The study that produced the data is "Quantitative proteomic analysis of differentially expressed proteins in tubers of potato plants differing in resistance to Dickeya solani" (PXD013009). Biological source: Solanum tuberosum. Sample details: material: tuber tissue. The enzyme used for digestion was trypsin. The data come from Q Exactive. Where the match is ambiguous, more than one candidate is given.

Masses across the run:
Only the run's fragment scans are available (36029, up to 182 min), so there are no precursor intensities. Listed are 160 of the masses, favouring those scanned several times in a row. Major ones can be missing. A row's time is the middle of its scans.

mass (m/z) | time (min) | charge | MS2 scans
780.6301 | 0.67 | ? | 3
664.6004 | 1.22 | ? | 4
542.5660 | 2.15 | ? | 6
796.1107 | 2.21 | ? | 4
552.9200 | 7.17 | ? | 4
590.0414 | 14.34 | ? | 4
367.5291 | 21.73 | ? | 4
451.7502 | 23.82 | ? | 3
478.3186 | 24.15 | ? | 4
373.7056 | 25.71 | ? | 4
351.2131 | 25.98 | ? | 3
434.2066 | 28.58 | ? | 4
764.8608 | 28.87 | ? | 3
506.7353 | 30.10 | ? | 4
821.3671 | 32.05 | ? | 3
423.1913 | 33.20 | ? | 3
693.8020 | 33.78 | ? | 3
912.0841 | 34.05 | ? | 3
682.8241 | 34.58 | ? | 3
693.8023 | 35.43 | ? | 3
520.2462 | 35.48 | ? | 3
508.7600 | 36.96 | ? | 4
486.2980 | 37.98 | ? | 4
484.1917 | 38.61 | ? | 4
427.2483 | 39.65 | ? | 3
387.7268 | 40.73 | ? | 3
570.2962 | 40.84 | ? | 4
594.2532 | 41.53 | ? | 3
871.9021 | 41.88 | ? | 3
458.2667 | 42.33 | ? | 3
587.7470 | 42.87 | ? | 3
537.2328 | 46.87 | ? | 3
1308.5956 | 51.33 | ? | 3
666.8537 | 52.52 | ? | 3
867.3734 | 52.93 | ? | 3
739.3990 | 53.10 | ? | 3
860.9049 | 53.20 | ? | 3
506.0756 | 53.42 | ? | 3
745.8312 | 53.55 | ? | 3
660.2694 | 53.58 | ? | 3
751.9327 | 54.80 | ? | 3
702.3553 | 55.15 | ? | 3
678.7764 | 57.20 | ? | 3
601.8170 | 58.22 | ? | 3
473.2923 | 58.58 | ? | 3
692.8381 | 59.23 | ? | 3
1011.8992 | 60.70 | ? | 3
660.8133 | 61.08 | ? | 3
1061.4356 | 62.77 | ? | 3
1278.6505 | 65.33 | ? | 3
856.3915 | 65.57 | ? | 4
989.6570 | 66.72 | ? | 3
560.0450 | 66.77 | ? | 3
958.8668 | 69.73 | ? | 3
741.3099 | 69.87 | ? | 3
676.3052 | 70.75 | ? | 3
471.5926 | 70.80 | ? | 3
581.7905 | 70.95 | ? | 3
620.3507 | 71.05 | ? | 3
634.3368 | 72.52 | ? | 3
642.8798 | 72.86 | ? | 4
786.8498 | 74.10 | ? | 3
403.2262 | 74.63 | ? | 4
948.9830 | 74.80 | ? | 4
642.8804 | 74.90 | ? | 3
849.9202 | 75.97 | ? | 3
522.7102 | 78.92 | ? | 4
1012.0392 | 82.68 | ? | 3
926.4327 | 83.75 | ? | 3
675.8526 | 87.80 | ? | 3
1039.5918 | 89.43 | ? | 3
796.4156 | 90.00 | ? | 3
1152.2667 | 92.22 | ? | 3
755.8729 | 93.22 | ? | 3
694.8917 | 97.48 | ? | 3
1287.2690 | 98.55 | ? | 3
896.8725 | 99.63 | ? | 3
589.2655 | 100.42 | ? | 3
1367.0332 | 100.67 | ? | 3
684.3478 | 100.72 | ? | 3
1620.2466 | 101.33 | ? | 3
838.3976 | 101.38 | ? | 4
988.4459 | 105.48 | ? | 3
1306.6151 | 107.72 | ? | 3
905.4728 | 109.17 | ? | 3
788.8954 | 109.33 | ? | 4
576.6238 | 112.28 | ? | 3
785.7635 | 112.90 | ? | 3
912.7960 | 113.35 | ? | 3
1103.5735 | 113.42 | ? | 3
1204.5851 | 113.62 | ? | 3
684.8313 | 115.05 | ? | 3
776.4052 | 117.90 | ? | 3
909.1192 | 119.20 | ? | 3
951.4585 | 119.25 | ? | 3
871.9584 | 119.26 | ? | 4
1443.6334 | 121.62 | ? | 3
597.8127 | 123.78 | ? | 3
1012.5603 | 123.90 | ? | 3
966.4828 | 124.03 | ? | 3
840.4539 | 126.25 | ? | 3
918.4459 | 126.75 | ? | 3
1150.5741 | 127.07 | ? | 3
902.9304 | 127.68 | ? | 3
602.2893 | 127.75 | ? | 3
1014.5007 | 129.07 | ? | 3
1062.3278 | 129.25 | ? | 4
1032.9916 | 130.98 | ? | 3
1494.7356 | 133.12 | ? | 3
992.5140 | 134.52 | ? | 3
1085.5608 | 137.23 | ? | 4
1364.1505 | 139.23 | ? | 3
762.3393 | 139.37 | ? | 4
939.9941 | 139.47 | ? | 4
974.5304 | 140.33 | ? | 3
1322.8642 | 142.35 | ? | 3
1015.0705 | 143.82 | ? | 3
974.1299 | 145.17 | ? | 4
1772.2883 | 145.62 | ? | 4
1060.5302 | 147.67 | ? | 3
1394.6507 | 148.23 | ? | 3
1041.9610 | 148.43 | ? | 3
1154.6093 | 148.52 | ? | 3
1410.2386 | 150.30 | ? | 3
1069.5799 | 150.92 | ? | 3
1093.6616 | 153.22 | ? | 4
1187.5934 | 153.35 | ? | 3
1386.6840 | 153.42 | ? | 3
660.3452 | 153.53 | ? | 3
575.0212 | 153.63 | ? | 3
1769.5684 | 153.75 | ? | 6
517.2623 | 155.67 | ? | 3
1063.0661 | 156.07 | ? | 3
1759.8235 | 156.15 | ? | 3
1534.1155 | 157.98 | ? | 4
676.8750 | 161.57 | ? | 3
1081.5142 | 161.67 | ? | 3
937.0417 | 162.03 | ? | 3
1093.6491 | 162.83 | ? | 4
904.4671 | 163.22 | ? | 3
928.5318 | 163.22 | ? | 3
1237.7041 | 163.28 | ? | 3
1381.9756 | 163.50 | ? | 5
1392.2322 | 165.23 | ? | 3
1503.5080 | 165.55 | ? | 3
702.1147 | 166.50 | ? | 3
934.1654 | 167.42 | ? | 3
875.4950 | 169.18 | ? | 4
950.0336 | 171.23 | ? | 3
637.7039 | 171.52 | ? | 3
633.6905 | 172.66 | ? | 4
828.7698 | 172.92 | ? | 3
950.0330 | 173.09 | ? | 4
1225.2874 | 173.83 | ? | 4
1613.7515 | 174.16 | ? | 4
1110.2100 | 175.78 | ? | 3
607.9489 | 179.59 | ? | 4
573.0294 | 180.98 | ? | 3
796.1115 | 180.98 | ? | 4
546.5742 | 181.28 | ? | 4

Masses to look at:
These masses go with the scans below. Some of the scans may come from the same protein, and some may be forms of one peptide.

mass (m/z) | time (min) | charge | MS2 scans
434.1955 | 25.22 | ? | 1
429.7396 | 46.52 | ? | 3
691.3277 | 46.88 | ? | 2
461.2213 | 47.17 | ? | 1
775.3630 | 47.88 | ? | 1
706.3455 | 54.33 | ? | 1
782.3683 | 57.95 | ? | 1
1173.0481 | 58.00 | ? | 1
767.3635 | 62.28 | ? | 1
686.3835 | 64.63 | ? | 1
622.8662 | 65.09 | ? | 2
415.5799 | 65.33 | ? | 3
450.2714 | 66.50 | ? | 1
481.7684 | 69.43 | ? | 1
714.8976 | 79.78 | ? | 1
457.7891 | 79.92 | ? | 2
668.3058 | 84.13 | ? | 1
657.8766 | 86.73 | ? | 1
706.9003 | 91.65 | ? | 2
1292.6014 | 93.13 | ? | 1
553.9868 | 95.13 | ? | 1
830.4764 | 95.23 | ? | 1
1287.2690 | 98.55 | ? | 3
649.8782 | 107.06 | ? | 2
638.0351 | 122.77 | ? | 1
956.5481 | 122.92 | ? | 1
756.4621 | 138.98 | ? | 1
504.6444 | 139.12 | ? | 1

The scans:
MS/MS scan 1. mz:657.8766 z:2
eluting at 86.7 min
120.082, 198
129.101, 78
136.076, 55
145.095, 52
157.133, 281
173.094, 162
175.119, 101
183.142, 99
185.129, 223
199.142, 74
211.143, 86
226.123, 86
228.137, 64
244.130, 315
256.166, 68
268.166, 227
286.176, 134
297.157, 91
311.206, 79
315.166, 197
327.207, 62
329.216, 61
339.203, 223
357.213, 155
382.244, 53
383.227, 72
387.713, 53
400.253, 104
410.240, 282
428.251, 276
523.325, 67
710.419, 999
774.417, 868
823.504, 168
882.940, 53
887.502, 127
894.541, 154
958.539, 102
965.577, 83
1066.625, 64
What each peak is: 175.119 y(1), 774.417 y(6), 387.713 y(6)++, 887.502 y(7), 958.539 y(8), 185.129 b(2), 286.176 b(3), 357.213 b(4), 428.251 b(5), 710.419 y(6)-CH4SO, 823.504 y(7)-CH4SO, 894.541 y(8)-CH4SO, 965.577 y(9)-CH4SO, 1066.625 y(10)-CH4SO, 268.166 b(3)-H2O, 339.203 b(4)-H2O, 410.240 b(5)-H2O, 523.325 b(6)-H2O, 157.133 a(2), 329.216 a(4), 400.253 a(5), 173.094 internal TA, 211.143 internal IP, 244.130 internal TAA, 256.166 internal AAI
Assignment: ALTAAIPLEM[+15.9949]IR 99%

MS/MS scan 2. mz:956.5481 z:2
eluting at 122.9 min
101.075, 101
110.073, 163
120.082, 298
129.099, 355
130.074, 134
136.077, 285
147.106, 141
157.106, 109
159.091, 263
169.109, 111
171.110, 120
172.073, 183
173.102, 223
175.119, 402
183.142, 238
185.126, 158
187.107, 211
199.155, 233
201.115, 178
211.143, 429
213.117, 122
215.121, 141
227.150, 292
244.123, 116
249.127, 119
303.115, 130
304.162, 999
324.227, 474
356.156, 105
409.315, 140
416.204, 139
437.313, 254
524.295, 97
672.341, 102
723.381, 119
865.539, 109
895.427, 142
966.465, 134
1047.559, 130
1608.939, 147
What each peak is: 175.119 y(1), 304.162 y(2), 672.341 y(5), 1047.559 y(8), 211.143 b(2), 324.227 b(3), 437.313 b(4), 865.539 b(8), 1608.939 b(14), 409.315 a(4), 136.077 imm. Y
Assignment: IPLILSLDIYVPRDER 45%; IPLLLSLDIYVPRDER 45%
I/L variants: identical fragment masses.

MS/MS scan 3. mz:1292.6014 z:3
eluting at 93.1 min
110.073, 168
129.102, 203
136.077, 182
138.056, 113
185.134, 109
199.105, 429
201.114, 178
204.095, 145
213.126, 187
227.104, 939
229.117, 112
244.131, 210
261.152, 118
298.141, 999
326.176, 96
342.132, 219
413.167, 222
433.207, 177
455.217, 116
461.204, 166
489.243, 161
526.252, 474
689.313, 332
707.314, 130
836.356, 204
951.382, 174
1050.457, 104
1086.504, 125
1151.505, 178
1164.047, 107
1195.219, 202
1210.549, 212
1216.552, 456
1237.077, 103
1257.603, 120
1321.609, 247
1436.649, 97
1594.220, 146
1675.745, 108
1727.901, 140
What each peak is: 261.152 y(2), 489.243 y(4), 707.314 y(6), 836.356 y(7), 951.382 y(8), 1050.457 y(9), 1151.505 y(10), 1321.609 y(12), 1436.649 y(13), 1086.504 y(19)++, 1237.077 y(22)++, 1594.220 y(29)++, 1675.745 y(30)++, 229.117 b(2), 326.176 b(3), 455.217 b(4), 526.252 b(5), 689.313 b(6), 1164.047 b(21)++, 129.102 y(1)-H2O, 244.131 y(2)-NH3, 1257.603 y(12)-CH4SO, 227.104 internal PE, 298.141 internal PEA, 342.132 internal DPE, 413.167 internal DPEA, 461.204 internal PEAY, 110.073 imm. H, 136.077 imm. Y
Assignment: LDPEAYGNQNSTITAEHIEDKLDGLTVDEAM[+15.9949]NNNK 99%

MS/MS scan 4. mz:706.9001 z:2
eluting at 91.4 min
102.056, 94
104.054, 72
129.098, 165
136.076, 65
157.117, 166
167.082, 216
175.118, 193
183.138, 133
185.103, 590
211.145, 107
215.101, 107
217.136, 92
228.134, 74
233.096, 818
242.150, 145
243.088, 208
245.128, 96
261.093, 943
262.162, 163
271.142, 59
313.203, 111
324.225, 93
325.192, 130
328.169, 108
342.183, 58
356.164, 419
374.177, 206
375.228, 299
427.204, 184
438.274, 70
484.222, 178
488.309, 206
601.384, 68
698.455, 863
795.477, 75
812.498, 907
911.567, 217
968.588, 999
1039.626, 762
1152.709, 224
What each peak is: 175.118 y(1), 698.455 y(6), 812.498 y(7), 911.567 y(8), 968.588 y(9), 1039.626 y(10), 1152.709 y(11), 261.093 b(2), 374.177 b(3), 795.477 y(7)-NH3, 356.164 b(3)-H2O, 427.204 b(4)-H2O, 484.222 b(5)-H2O, 102.056 a(1), 233.096 a(2), 211.145 internal PI, 228.134 internal AGV, 242.150 internal LAG, 271.142 internal GVN, 324.225 internal PII, 438.274 internal NPII, 104.054 imm. M
Assignment: EMLAGVNPIIISR 99%

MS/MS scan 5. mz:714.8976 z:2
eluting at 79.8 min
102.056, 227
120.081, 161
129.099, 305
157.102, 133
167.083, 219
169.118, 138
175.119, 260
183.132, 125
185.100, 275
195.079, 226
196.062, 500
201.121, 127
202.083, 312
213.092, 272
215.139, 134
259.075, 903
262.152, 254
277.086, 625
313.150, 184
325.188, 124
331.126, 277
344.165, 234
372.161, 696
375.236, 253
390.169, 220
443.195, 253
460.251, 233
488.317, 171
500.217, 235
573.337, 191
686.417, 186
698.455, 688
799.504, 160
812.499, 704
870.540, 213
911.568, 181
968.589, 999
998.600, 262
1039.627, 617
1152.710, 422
Compared with scan 4, the neutral mass is about 16.00 Da heavier. The peaks in common include scan 4's y(1), y(6), y(7), y(8), y(9), y(10) and y(11). Moved by the same mass: that scan's b(2) to 277.086, b(3) to 390.169.
What each peak is: 175.119 y(1), 262.152 y(2), 375.236 y(3), 488.317 y(4), 698.455 y(6), 812.499 y(7), 911.568 y(8), 968.589 y(9), 1039.627 y(10), 1152.710 y(11), 277.086 b(2), 390.169 b(3), 259.075 b(2)-H2O, 372.161 b(3)-H2O, 443.195 b(4)-H2O, 500.217 b(5)-H2O, 102.056 a(1), 325.188 internal NPI
Assignment: EM[+15.9949]LAGVNPIIISR 99%

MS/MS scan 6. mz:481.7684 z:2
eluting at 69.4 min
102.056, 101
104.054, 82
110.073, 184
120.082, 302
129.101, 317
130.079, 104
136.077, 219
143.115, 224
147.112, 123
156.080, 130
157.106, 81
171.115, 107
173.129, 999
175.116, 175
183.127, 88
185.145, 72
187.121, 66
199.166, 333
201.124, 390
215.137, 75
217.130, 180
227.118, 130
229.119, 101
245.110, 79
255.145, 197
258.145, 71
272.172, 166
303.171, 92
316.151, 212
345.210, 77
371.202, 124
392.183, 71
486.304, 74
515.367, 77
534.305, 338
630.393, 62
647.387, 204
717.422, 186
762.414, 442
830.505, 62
What each peak is: 272.172 y(2), 534.305 y(4), 647.387 y(5), 762.414 y(6), 201.124 b(2), 316.151 b(3), 255.145 y(2)-NH3, 173.129 a(2), 229.119 internal LD, 392.183 internal DIY, 136.077 imm. Y
Assignment: SLDIYVPR 99%

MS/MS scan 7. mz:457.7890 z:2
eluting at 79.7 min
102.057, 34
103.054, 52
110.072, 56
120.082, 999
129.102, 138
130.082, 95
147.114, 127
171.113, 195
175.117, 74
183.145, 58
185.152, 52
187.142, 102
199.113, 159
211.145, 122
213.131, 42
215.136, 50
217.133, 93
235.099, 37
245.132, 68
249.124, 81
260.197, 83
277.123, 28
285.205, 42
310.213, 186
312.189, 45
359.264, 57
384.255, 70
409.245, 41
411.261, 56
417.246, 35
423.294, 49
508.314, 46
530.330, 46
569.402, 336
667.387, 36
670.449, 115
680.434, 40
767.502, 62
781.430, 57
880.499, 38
What each peak is: 147.114 y(1), 260.197 y(2), 359.264 y(3), 569.402 y(5), 285.205 y(5)++, 670.449 y(6), 767.502 y(7), 384.255 y(7)++, 245.132 b(2), 129.102 y(1)-H2O, 217.133 a(2), 211.145 internal PL, 310.213 internal PLV, 312.189 internal TPL, 409.245 internal PTPL, 411.261 internal TPLV, 423.294 internal PLVI, 508.314 internal PTPLV, 120.082 imm. F
Assignment: FPTPLVIK 99%

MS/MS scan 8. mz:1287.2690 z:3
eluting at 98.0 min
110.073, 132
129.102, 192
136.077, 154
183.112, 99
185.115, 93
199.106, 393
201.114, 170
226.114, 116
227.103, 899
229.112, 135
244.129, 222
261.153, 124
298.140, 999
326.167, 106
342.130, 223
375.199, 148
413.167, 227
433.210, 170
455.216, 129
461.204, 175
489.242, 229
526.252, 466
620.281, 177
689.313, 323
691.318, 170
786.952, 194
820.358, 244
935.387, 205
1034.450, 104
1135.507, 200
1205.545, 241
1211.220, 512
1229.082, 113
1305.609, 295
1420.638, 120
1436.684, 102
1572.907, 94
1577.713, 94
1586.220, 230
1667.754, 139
Against scan 3, this peptide measures about 16.00 Da lighter. The peaks in common include scan 3's b(3), b(4), b(5), b(6), y(2) and y(4). Moved by the same mass: scan 3's y(6) to 691.318, y(7) to 820.358, y(8) to 935.387, y(9) to 1034.450, y(10) to 1135.507.
What each peak is: 261.153 y(2), 375.199 y(3), 489.242 y(4), 620.281 y(5), 691.318 y(6), 820.358 y(7), 935.387 y(8), 1034.450 y(9), 1135.507 y(10), 1305.609 y(12), 1420.638 y(13), 1229.082 y(22)++, 1436.684 y(26)++, 1586.220 y(29)++, 1667.754 y(30)++, 326.167 b(3), 455.216 b(4), 526.252 b(5), 689.313 b(6), 129.102 y(1)-H2O, 244.129 y(2)-NH3, 1577.713 y(29)-NH3++, 199.106 internal PE-CO, 227.103 internal PE, 298.140 internal PEA, 342.130 internal DPE, 413.167 internal DPEA, 461.204 internal PEAY, 110.073 imm. H, 136.077 imm. Y
Assignment: LDPEAYGNQNSTITAEHIEDKLDGLTVDEAMNNNK 99%

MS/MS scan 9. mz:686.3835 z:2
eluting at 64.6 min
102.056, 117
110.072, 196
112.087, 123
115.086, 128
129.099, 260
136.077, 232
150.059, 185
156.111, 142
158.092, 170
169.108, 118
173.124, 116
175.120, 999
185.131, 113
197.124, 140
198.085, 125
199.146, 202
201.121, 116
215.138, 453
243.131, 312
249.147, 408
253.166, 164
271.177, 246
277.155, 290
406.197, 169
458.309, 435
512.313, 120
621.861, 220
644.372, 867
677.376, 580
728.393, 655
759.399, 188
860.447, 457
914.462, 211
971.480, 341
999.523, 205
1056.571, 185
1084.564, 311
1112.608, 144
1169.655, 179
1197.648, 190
What each peak is: 175.120 y(1), 458.309 y(4), 644.372 y(6), 759.399 y(7), 860.447 y(8), 621.861 y(11)++, 243.131 b(2), 728.393 b(6), 914.462 b(8), 971.480 b(9), 1084.564 b(10), 1197.648 b(11), 158.092 y(1)-NH3, 271.177 y(2)-NH3, 999.523 y(9)-NH3, 1112.608 y(10)-NH3, 102.056 a(1), 215.138 a(2), 1056.571 a(10), 1169.655 a(11), 677.376 parent-H2O++, 112.087 imm. R-NH3
Assignment: ELLRTDGEGILR 99%

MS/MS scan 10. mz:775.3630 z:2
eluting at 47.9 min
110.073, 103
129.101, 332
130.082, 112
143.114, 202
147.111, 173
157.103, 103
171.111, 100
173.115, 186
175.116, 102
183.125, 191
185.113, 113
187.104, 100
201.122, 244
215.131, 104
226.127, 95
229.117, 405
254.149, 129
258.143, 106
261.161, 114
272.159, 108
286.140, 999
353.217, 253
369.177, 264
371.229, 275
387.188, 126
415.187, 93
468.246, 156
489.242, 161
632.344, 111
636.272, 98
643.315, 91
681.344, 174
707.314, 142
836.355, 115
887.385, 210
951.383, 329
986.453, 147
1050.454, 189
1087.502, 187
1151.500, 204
Compared with scan 3, the neutral mass is about 2326.07 Da lighter. The peaks in common include that scan's b(2), y(4), y(6), y(7), y(8), y(9) and y(10).
What each peak is: 147.111 y(1), 261.161 y(2), 489.242 y(4), 636.272 y(5), 707.314 y(6), 836.355 y(7), 951.383 y(8), 1050.454 y(9), 1151.500 y(10), 229.117 b(2), 286.140 b(3), 129.101 y(1)-H2O, 643.315 y(6)-CH4SO, 887.385 y(8)-CH4SO, 986.453 y(9)-CH4SO, 1087.502 y(10)-CH4SO, 201.122 a(2), 258.143 a(3), 171.111 internal GL, 254.149 internal GLT-H2O, 272.159 internal GLT, 371.229 internal GLTV, 387.188 internal DGLT
Assignment: LDGLTVDEAM[+15.9949]NNNK 99%

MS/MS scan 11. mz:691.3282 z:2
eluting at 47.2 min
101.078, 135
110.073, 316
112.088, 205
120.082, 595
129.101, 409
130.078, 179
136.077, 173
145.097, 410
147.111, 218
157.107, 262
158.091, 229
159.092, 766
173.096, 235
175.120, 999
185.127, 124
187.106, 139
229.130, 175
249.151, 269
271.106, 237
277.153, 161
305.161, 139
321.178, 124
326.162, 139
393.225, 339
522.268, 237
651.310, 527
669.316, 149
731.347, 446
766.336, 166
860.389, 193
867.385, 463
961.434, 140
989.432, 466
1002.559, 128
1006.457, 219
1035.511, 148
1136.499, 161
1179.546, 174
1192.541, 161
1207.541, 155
What each peak is: 175.120 y(1), 393.225 y(3), 522.268 y(4), 651.310 y(5), 326.162 y(5)++, 766.336 y(6), 867.385 y(7), 731.347 b(6), 860.389 b(7), 989.432 b(8), 1136.499 b(9), 1207.541 b(10), 157.107 y(1)-H2O, 158.091 y(1)-NH3, 229.130 y(2)-NH3, 1006.457 y(8)-NH3, 1192.541 y(9)-NH3, 145.097 a(2), 961.434 a(8), 1179.546 a(10), 112.088 imm. R-NH3, 120.082 imm. F, 159.092 imm. W
Assignment: TAWRTDEEFAR 99%

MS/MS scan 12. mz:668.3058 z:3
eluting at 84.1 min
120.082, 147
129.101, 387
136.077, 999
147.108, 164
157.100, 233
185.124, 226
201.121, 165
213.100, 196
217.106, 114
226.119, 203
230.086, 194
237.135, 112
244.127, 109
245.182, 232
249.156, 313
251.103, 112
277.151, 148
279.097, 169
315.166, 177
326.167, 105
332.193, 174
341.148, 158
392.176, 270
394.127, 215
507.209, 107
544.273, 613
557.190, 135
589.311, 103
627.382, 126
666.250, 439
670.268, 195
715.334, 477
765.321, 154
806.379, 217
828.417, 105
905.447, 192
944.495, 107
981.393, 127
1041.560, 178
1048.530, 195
What each peak is: 332.193 y(3), 544.273 y(5), 715.334 y(7), 828.417 y(8), 806.379 y(14)++, 277.151 b(2), 392.176 b(3), 670.268 b(5), 129.101 y(1)-H2O, 315.166 y(3)-NH3, 249.156 a(2), 251.103 internal YD-CO, 279.097 internal YD, 507.209 internal DYDI, 136.077 imm. Y
Assignment: IYDYDIYNDLGNPDQGK 90%

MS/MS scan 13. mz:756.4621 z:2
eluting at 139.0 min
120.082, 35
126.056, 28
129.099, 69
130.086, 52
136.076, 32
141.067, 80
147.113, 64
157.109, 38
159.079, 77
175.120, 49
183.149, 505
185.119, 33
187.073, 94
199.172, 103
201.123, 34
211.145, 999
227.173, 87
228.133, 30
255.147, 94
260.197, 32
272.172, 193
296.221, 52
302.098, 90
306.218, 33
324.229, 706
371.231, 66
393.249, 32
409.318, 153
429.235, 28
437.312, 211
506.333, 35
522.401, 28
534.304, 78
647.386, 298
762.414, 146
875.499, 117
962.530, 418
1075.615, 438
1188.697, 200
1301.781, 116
What each peak is: 175.120 y(1), 272.172 y(2), 534.304 y(4), 647.386 y(5), 762.414 y(6), 875.499 y(7), 962.530 y(8), 1075.615 y(9), 1188.697 y(10), 1301.781 y(11), 211.145 b(2), 324.229 b(3), 437.312 b(4), 157.109 y(1)-H2O, 255.147 y(2)-NH3, 306.218 b(3)-H2O, 183.149 a(2), 409.318 a(4), 201.123 internal LS, 429.235 internal LSLD, 136.076 imm. Y
Assignment: IPLILSLDIYVPR 50%; IPLLLSLDIYVPR 50%
I/L variants: identical fragment masses.

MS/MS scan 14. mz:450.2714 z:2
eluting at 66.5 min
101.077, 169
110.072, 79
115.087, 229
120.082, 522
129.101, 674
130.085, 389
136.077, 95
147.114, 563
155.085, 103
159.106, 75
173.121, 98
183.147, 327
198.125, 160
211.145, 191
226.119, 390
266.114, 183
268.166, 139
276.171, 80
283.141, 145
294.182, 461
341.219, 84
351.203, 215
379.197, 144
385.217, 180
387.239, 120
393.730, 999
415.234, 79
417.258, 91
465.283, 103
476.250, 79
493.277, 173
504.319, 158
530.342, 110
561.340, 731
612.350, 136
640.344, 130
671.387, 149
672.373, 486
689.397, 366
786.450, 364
What each peak is: 147.114 y(1), 294.182 y(2), 504.319 y(4), 561.340 y(5), 689.397 y(6), 786.450 y(7), 393.730 y(7)++, 211.145 b(2), 493.277 b(5), 129.101 y(1)-H2O, 130.085 y(1)-NH3, 276.171 y(2)-H2O, 672.373 y(6)-NH3, 385.217 y(7)-NH3++, 379.197 b(4)-NH3, 476.250 b(5)-NH3, 183.147 a(2), 465.283 a(5), 198.125 internal PQ-CO, 226.119 internal PQ, 268.166 internal GPL, 283.141 internal PQG, 415.234 internal GPLF, 640.344 internal PQGPLF, 120.082 imm. F
Assignment: LPQGPLFK 98%

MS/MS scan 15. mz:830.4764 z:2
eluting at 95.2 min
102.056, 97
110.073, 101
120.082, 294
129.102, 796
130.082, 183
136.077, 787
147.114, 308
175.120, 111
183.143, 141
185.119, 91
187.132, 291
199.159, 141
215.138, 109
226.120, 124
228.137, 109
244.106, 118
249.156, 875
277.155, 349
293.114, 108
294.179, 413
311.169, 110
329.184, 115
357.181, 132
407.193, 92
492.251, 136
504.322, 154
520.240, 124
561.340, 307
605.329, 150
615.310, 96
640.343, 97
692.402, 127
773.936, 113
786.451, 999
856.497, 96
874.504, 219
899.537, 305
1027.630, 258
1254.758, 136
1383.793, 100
Against scan 14, this peptide measures about 760.41 Da heavier. Recurring here: that scan's y(1), y(2), y(4), y(5) and y(7). Moved by the same mass, divided by the ion's charge: scan 14's y(7)++ to 773.936 (y(14)++ here).
What each peak is: 147.114 y(1), 294.179 y(2), 504.322 y(4), 561.340 y(5), 786.451 y(7), 899.537 y(8), 1027.630 y(9), 1254.758 y(12), 1383.793 y(13), 692.402 y(13)++, 773.936 y(14)++, 277.155 b(2), 520.240 b(5), 874.504 b(8), 129.102 y(1)-H2O, 615.310 b(6)-H2O, 856.497 b(8)-H2O, 226.120 internal PQ, 293.114 internal YE, 640.343 internal PQGPLF, 102.056 imm. E, 120.082 imm. F, 136.077 imm. Y
Assignment: LYEGGIKLPQGPLFK 95%; LYEGGIKLPQGPFLK 5%
Another sequence also explains some of the peaks.

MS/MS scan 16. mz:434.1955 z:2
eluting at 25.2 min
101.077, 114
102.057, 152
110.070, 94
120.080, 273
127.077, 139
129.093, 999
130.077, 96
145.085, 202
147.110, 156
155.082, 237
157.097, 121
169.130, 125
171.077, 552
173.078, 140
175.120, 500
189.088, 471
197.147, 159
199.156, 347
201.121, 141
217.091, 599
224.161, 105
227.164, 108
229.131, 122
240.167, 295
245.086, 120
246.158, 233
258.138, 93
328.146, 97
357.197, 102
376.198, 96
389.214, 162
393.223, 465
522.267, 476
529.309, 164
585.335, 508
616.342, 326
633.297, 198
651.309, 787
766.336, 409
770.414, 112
Relative to scan 11, the neutral mass is about 514.27 Da lighter. Recurring here: scan 11's y(1), y(3), y(4), y(5) and y(6).
What each peak is: 175.120 y(1), 246.158 y(2), 393.223 y(3), 522.267 y(4), 651.309 y(5), 766.336 y(6), 229.131 y(2)-NH3, 376.198 y(3)-NH3, 633.297 y(5)-H2O, 189.088 a(2), 120.080 imm. F
Assignment: TDEEFAR 99%

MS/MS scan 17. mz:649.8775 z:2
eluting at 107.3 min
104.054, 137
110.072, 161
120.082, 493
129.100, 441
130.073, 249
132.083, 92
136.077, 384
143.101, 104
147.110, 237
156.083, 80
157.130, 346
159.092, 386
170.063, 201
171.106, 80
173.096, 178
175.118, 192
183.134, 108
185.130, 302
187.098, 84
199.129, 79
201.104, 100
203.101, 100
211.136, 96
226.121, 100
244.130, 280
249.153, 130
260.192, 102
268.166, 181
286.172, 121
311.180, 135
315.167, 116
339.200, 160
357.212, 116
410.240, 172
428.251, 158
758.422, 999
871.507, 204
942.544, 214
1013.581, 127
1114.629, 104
Compared with scan 1, this peptide measures about 16.00 Da lighter. Recurring here: scan 1's b(2), b(4), b(5) and y(1). Shifted by that mass: that scan's y(6) to 758.422, y(7) to 871.507, y(8) to 942.544.
What each peak is: 175.118 y(1), 758.422 y(6), 871.507 y(7), 942.544 y(8), 1013.581 y(9), 1114.629 y(10), 185.130 b(2), 357.212 b(4), 428.251 b(5), 268.166 b(3)-H2O, 339.200 b(4)-H2O, 410.240 b(5)-H2O, 226.121 internal TAA-H2O, 244.130 internal TAA, 104.054 imm. M
Assignment: ALTAAIPLEMIR 99%

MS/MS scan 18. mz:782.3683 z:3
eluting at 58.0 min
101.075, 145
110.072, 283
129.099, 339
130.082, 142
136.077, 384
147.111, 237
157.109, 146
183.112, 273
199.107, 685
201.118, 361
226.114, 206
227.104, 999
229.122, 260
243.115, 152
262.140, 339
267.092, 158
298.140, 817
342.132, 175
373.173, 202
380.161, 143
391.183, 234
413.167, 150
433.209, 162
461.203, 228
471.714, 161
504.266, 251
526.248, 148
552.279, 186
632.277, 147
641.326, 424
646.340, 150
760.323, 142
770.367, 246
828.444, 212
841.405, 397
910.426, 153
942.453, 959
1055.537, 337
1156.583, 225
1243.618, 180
What each peak is: 147.111 y(1), 262.140 y(2), 391.183 y(3), 504.266 y(4), 641.326 y(5), 770.367 y(6), 841.405 y(7), 942.453 y(8), 1055.537 y(9), 1156.583 y(10), 1243.618 y(11), 910.426 y(16)++, 229.122 b(2), 526.248 b(5), 373.173 y(3)-H2O, 199.107 internal PE-CO, 227.104 internal PE, 298.140 internal PEA, 342.132 internal DPE, 413.167 internal DPEA, 461.203 internal PEAY, 110.072 imm. H, 136.077 imm. Y
Assignment: LDPEAYGNQNSTITAEHIEDK 99%

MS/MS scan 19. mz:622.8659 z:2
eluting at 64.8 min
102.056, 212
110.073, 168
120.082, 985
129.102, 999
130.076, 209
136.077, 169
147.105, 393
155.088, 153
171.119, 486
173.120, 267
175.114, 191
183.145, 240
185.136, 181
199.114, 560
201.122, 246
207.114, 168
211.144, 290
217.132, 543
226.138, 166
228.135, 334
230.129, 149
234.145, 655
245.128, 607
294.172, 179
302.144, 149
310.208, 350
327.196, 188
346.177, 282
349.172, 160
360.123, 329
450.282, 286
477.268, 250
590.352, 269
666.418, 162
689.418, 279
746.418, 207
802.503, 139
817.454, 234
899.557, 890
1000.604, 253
Compared with scan 7, this peptide measures about 330.15 Da heavier. Recurring here: that scan's b(2). Shifted by that mass, divided by the ion's charge: scan 7's y(1) to 477.268 (y(4) here), y(2) to 590.352 (y(5) here), y(3) to 689.418 (y(6) here), y(5) to 899.557 (y(8) here), y(5)++ to 450.282 (y(8)++ here).
What each peak is: 234.145 y(2), 349.172 y(3), 477.268 y(4), 590.352 y(5), 689.418 y(6), 802.503 y(7), 899.557 y(8), 450.282 y(8)++, 1000.604 y(9), 245.128 b(2), 346.177 b(3), 129.102 y(1)-H2O, 217.132 a(2), 211.144 internal PL, 666.418 internal PLVIKD, 120.082 imm. F
Assignment: FPTPLVIKDSK 99%

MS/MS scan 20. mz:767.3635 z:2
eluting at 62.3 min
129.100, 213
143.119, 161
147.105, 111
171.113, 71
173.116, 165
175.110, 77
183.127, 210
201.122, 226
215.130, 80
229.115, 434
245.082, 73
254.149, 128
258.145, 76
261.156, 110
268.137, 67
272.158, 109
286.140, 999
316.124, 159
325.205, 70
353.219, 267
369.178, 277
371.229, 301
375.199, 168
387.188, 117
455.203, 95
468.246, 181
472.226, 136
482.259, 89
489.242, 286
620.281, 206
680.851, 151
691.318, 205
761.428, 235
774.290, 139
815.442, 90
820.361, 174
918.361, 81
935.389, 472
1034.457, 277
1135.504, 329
Against scan 10, the neutral mass is about 16.00 Da lighter. The peaks in common include that scan's b(2), b(3), y(2) and y(4). Shifted by that mass: scan 10's y(5) to 620.281, y(6) to 691.318, y(7) to 820.361, y(8) to 935.389, y(9) to 1034.457.
What each peak is: 261.156 y(2), 375.199 y(3), 489.242 y(4), 620.281 y(5), 691.318 y(6), 820.361 y(7), 935.389 y(8), 1034.457 y(9), 1135.504 y(10), 229.115 b(2), 286.140 b(3), 129.100 y(1)-H2O, 918.361 y(8)-NH3, 482.259 b(5)-H2O, 201.122 a(2), 258.145 a(3), 143.119 internal GL-CO, 171.113 internal GL, 254.149 internal GLT-H2O, 272.158 internal GLT, 371.229 internal GLTV, 387.188 internal DGLT
Assignment: LDGLTVDEAMNNNK 99%

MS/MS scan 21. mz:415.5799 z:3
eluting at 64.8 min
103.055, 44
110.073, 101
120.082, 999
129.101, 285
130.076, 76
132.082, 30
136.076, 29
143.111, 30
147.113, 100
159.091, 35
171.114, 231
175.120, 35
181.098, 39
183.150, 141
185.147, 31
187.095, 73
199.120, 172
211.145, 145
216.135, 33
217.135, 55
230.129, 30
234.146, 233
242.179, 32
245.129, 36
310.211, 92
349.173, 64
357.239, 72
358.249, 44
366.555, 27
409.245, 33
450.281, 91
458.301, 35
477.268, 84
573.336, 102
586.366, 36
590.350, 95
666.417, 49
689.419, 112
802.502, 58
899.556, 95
Same neutral mass as scan 19, at another charge and at about the same time. Shared peaks include that scan's y(2), y(3), y(4), y(5), y(6), y(7), y(8) and y(8)++.
What each peak is: 147.113 y(1), 234.146 y(2), 349.173 y(3), 477.268 y(4), 590.350 y(5), 689.419 y(6), 802.502 y(7), 899.556 y(8), 450.281 y(8)++, 366.555 y(10)+++, 245.129 b(2), 129.101 y(1)-H2O, 216.135 y(2)-H2O, 230.129 y(4)-H2O++, 217.135 a(2), 183.150 internal PL-CO, 211.145 internal PL, 310.211 internal PLV, 409.245 internal PTPL, 666.417 internal PLVIKD, 120.082 imm. F
Assignment: FPTPLVIKDSK 99%

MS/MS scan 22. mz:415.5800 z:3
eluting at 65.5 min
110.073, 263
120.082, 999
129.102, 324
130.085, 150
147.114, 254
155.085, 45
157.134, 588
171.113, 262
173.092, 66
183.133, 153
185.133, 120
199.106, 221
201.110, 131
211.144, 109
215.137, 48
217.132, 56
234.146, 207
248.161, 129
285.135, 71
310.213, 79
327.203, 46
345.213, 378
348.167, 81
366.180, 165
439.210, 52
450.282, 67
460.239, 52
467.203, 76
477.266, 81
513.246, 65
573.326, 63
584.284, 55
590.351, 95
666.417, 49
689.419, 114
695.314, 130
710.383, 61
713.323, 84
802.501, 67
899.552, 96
Same precursor as scan 21. Recurring here: that scan's y(1), y(2), y(4), y(5), y(6), y(7), y(8) and y(8)++.
What each peak is: 147.114 y(1), 234.146 y(2), 477.266 y(4), 590.351 y(5), 689.419 y(6), 345.213 y(6)++, 802.501 y(7), 899.552 y(8), 450.282 y(8)++, 129.102 y(1)-H2O, 130.085 y(1)-NH3, 460.239 y(4)-NH3, 573.326 y(5)-NH3, 217.132 a(2), 171.113 internal PT-CO, 199.106 internal PT, 211.144 internal PL, 310.213 internal PLV, 666.417 internal PLVIKD, 120.082 imm. F
Assignment: FPTPLVIKDSK 99%

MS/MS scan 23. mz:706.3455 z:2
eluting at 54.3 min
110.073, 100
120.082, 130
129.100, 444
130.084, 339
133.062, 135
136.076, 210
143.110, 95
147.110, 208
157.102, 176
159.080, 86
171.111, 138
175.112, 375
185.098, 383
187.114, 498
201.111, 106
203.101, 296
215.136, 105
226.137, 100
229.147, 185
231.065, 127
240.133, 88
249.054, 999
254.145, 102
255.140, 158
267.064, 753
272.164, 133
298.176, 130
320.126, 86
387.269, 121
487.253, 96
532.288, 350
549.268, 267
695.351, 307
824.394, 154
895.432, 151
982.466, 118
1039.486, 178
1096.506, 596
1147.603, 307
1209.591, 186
What each peak is: 532.288 y(4), 695.351 y(5), 824.394 y(6), 895.432 y(7), 982.466 y(8), 1039.486 y(9), 1096.506 y(10), 1209.591 y(11), 203.101 b(2), 298.176 b(3)-H2O, 136.076 imm. Y
Assignment: TTLGGSAEYPYPR 99%

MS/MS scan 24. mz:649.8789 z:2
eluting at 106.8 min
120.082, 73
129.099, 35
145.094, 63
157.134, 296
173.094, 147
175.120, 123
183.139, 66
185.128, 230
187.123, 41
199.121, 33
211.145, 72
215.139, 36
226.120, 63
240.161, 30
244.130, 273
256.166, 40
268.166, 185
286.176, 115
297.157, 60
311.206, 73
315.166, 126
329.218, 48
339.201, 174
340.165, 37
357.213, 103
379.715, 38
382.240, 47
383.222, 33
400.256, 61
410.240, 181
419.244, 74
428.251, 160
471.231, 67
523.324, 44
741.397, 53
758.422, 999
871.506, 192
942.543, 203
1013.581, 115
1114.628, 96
Same precursor as scan 17. The peaks in common include that scan's b(4), b(5), y(1), y(6), y(7), y(8), y(9) and y(10).
What each peak is: 175.120 y(1), 419.244 y(3), 758.422 y(6), 379.715 y(6)++, 871.506 y(7), 942.543 y(8), 1013.581 y(9), 1114.628 y(10), 185.128 b(2), 286.176 b(3), 357.213 b(4), 428.251 b(5), 741.397 y(6)-NH3, 268.166 b(3)-H2O, 339.201 b(4)-H2O, 410.240 b(5)-H2O, 523.324 b(6)-H2O, 157.134 a(2), 329.218 a(4), 400.256 a(5), 173.094 internal TA, 211.145 internal IP, 215.139 internal LT, 226.120 internal TAA-H2O, 244.130 internal TAA, 256.166 internal AAI
Assignment: ALTAAIPLEMIR 99%

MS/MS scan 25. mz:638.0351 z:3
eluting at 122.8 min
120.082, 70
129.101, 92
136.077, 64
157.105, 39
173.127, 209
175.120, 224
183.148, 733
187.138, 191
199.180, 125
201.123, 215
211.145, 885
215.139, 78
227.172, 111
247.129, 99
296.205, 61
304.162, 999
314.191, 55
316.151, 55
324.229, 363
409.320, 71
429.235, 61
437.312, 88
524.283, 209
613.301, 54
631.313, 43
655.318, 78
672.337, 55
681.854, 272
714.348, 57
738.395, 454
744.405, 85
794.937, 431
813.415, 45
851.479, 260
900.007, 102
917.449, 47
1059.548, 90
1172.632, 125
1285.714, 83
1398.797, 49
What each peak is: 175.120 y(1), 304.162 y(2), 672.337 y(5), 524.283 y(8)++, 681.854 y(11)++, 738.395 y(12)++, 794.937 y(13)++, 851.479 y(14)++, 900.007 y(15)++, 211.145 b(2), 324.229 b(3), 437.312 b(4), 655.318 y(5)-NH3, 917.449 y(7)-NH3, 183.148 a(2), 409.320 a(4), 173.127 internal LS-CO, 201.123 internal LS, 316.151 internal SLD, 429.235 internal LSLD, 136.077 imm. Y
Assignment: IPLILSLDIYVPRDER 50%; IPLLLSLDIYVPRDER 50%
I/L variants: identical fragment masses.

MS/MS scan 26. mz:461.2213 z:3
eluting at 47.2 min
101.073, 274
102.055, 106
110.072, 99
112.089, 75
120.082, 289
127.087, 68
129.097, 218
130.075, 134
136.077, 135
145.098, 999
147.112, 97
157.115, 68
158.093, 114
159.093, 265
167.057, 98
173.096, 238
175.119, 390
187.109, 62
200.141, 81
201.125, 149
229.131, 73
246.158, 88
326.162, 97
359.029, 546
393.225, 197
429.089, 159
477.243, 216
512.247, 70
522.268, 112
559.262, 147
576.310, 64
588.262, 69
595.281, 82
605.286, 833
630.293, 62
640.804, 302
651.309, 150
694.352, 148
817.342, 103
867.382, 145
The same neutral mass as scan 11, at another charge and at about the same time. The peaks in common include that scan's y(1), y(3), y(4), y(5), y(5)++ and y(7).
What each peak is: 175.119 y(1), 246.158 y(2), 393.225 y(3), 522.268 y(4), 651.309 y(5), 326.162 y(5)++, 867.382 y(7), 512.247 y(8)++, 605.286 y(9)++, 640.804 y(10)++, 158.093 y(1)-NH3, 229.131 y(2)-NH3, 145.098 a(2), 559.262 internal WRTD, 102.055 imm. E, 120.082 imm. F, 159.093 imm. W
Assignment: TAWRTDEEFAR 99%

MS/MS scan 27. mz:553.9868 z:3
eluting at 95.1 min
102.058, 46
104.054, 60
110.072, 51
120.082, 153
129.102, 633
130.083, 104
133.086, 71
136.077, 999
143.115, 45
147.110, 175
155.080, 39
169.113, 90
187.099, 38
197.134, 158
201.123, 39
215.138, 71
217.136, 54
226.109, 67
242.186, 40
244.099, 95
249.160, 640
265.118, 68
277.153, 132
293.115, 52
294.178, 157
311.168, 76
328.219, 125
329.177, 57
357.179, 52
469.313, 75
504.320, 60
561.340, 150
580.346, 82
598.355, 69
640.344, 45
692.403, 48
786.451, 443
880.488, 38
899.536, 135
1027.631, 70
The same neutral mass as scan 15, in a different charge state and at about the same time. Shared peaks include that scan's b(2), y(2), y(4), y(5), y(7), y(8), y(9) and y(13)++.
What each peak is: 294.178 y(2), 504.320 y(4), 561.340 y(5), 786.451 y(7), 899.536 y(8), 1027.631 y(9), 692.403 y(13)++, 277.153 b(2), 129.102 y(1)-H2O, 249.160 a(2), 155.080 internal GP, 242.186 internal IK, 265.118 internal YE-CO, 293.115 internal YE, 357.179 internal EGGI, 640.344 internal PQGPLF, 120.082 imm. F, 136.077 imm. Y
Assignment: LYEGGIKLPQGPLFK 90%; LYEGGIKLPQGPFLK 10%
Another sequence also explains some of the peaks.

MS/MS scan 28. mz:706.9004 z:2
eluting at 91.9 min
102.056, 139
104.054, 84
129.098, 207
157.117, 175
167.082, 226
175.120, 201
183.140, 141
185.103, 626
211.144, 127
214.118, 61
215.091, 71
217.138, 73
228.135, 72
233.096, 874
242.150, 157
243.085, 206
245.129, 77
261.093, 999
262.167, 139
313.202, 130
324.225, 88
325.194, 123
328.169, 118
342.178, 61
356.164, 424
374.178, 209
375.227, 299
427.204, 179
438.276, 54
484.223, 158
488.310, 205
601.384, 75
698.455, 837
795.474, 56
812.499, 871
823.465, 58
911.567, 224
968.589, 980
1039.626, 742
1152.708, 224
The same precursor as scan 4. Recurring here: that scan's b(3), y(1), y(6), y(7), y(8), y(9), y(10) and y(11).
What each peak is: 175.120 y(1), 698.455 y(6), 812.499 y(7), 911.567 y(8), 968.589 y(9), 1039.626 y(10), 1152.708 y(11), 261.093 b(2), 374.178 b(3), 795.474 y(7)-NH3, 356.164 b(3)-H2O, 427.204 b(4)-H2O, 484.223 b(5)-H2O, 102.056 a(1), 233.096 a(2), 211.144 internal PI, 214.118 internal VN, 217.138 internal ML-CO, 228.135 internal AGV, 242.150 internal LAG, 245.129 internal ML, 342.178 internal AGVN, 104.054 imm. M
Assignment: EMLAGVNPIIISR 99%

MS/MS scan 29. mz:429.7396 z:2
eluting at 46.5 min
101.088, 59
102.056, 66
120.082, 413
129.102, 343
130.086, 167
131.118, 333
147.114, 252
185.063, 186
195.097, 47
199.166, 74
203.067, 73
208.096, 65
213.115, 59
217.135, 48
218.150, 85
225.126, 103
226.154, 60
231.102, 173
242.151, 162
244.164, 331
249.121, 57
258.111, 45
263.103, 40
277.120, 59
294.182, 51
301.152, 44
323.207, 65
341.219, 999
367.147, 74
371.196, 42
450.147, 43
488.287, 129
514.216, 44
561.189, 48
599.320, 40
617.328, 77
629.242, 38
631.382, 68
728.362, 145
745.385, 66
What each peak is: 147.114 y(1), 244.164 y(2), 341.219 y(3), 488.287 y(4), 617.328 y(5), 745.385 y(6), 242.151 b(2), 371.196 b(3), 129.102 y(1)-H2O, 130.086 y(1)-NH3, 226.154 y(2)-H2O, 323.207 y(3)-H2O, 599.320 y(5)-H2O, 728.362 y(6)-NH3, 225.126 b(2)-NH3, 258.111 internal QE, 277.120 internal EF, 102.056 imm. E, 120.082 imm. F
Assignment: LQEFPPK 99%

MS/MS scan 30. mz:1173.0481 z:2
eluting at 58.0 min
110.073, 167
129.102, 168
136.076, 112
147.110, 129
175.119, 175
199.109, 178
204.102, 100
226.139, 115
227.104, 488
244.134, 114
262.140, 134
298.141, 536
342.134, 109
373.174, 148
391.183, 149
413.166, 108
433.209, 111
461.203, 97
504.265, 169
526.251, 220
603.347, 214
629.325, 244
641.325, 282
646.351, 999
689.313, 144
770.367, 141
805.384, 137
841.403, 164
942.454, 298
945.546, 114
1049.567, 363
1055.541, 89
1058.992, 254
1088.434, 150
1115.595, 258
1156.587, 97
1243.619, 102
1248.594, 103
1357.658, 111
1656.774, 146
The same neutral mass as scan 18, in a different charge state and at about the same time. The peaks in common include that scan's y(4), y(5), y(6), y(7), y(8), y(9), y(10) and y(11).
What each peak is: 262.140 y(2), 391.183 y(3), 504.265 y(4), 641.325 y(5), 770.367 y(6), 841.403 y(7), 942.454 y(8), 1055.541 y(9), 1156.587 y(10), 1243.619 y(11), 1357.658 y(12), 1656.774 y(15), 1058.992 y(19)++, 526.251 b(5), 689.313 b(6), 129.102 y(1)-H2O, 373.174 y(3)-H2O, 298.141 internal PEA, 413.166 internal DPEA, 461.203 internal PEAY, 110.073 imm. H, 136.076 imm. Y
Assignment: LDPEAYGNQNSTITAEHIEDK 99%

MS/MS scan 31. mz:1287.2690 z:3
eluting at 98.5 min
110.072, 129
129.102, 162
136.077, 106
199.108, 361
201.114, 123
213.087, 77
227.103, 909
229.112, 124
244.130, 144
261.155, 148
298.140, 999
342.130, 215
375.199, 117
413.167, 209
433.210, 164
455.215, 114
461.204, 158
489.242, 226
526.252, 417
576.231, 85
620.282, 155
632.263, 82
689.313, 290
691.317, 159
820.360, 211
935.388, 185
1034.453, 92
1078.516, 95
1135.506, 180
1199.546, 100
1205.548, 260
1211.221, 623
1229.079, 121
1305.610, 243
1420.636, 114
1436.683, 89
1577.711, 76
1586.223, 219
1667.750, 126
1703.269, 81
Same precursor as scan 8. The peaks in common include that scan's y(7), y(8), y(9), y(10), y(12), y(13), y(22)++ and y(26)++.
What each peak is: 261.155 y(2), 375.199 y(3), 489.242 y(4), 620.282 y(5), 691.317 y(6), 820.360 y(7), 935.388 y(8), 1034.453 y(9), 1135.506 y(10), 1305.610 y(12), 1420.636 y(13), 1078.516 y(19)++, 1229.079 y(22)++, 1436.683 y(26)++, 455.215 b(4), 526.252 b(5), 689.313 b(6), 129.102 y(1)-H2O, 244.130 y(2)-NH3, 199.108 internal PE-CO, 213.087 internal DP, 227.103 internal PE, 298.140 internal PEA, 342.130 internal DPE, 413.167 internal DPEA, 461.204 internal PEAY, 632.263 internal PEAYGN, 110.072 imm. H, 136.077 imm. Y
Assignment: LDPEAYGNQNSTITAEHIEDKLDGLTVDEAMNNNK 99%

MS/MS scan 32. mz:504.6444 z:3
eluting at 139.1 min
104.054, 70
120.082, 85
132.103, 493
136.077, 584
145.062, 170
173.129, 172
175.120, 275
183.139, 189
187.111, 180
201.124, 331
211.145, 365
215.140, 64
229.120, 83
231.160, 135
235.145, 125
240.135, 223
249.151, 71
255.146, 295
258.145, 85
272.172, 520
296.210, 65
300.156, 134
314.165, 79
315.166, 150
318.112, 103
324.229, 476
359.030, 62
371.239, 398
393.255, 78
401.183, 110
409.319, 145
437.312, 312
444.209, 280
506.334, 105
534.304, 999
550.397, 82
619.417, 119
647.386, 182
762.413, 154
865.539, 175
What each peak is: 175.120 y(1), 272.172 y(2), 371.239 y(3), 534.304 y(4), 647.386 y(5), 762.413 y(6), 211.145 b(2), 324.229 b(3), 437.312 b(4), 550.397 b(5), 865.539 b(8), 255.146 y(2)-NH3, 619.417 b(6)-H2O, 409.319 a(4), 173.129 internal LS-CO, 201.124 internal LS, 229.120 internal LD, 136.077 imm. Y
Assignment: IPLILSLDIYVPR 50%; IPLLLSLDIYVPR 50%
I/L variants: identical fragment masses.

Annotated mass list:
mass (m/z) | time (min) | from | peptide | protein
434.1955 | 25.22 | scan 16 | TDEEFAR | LOX1.8 (or a close relative)
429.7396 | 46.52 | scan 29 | LQEFPPK | LOX1.8 (or a close relative)
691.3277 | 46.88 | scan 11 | TAWRTDEEFAR | LOX1.8 (or a close relative)
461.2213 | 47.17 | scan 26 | TAWRTDEEFAR | LOX1.8 (or a close relative)
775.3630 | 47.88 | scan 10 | LDGLTVDEAM[+15.9949]NNNK | LOX1.8 (or a close relative)
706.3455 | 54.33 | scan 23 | TTLGGSAEYPYPR | LOX1.8 (or a close relative)
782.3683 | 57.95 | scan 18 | LDPEAYGNQNSTITAEHIEDK | LOX1.8 (or a close relative)
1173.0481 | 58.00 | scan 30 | LDPEAYGNQNSTITAEHIEDK | LOX1.8 (or a close relative)
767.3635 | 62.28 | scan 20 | LDGLTVDEAMNNNK | LOX1.8 (or a close relative)
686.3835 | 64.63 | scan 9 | ELLRTDGEGILR | LOX1.8 (or a close relative)
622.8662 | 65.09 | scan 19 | FPTPLVIKDSK | LOX1.8 (or a close relative)
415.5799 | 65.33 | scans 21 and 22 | FPTPLVIKDSK | LOX1.8 (or a close relative)
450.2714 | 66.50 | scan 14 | LPQGPLFK | LOX1.8 (or a close relative)
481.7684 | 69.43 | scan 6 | SLDIYVPR | LOX1.8 (or a close relative)
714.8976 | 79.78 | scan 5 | EM[+15.9949]LAGVNPIIISR | LOX1.8 (or a close relative)
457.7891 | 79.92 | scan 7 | FPTPLVIK | LOX1.8 (or a close relative)
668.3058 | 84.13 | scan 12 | IYDYDIYNDLGNPDQGK | LOX1.8 (or a close relative)
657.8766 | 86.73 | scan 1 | ALTAAIPLEM[+15.9949]IR | LOX1.8 (or a close relative)
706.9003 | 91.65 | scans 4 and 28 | EMLAGVNPIIISR | LOX1.8 (or a close relative)
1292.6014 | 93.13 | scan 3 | LDPEAYGNQNSTITAEHIEDKLDGLTVDEAM[+15.9949]NNNK | LOX1.8 (or a close relative)
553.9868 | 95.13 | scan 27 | LYEGGIKLPQGPLFK | LOX1.8 (or a close relative)
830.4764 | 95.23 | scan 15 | LYEGGIKLPQGPLFK | LOX1.8 (or a close relative)
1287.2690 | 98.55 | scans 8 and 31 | LDPEAYGNQNSTITAEHIEDKLDGLTVDEAMNNNK | LOX1.8 (or a close relative)
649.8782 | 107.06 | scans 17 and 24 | ALTAAIPLEMIR | LOX1.8 (or a close relative)
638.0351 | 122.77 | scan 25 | IPLILSLDIYVPRDER (I or L uncertain) | LOX1.8 (or a close relative)
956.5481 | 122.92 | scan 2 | IPLILSLDIYVPRDER (I or L uncertain) | LOX1.8 (or a close relative)
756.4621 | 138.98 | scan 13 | IPLILSLDIYVPR (I or L uncertain) | LOX1.8 (or a close relative)
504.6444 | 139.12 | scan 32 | IPLILSLDIYVPR (I or L uncertain) | LOX1.8 (or a close relative)

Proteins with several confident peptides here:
- Scans 1, 2, 3, 4, 5, 6, 7, 8, 9, 10, 11, 12, 13, 14, 15, 16, 17, 18, 19, 20, 21, 22, 23, 24, 25, 26, 27, 28, 29, 30, 31 and 32: 18 peptides of Probable linoleate 9S-lipoxygenase 8 (LOX1.8, O22508). These scans cover residues 198-214, 219-231, 250-265, 310-390 and 393-427 of its 861 residues. Each could also come from a close relative.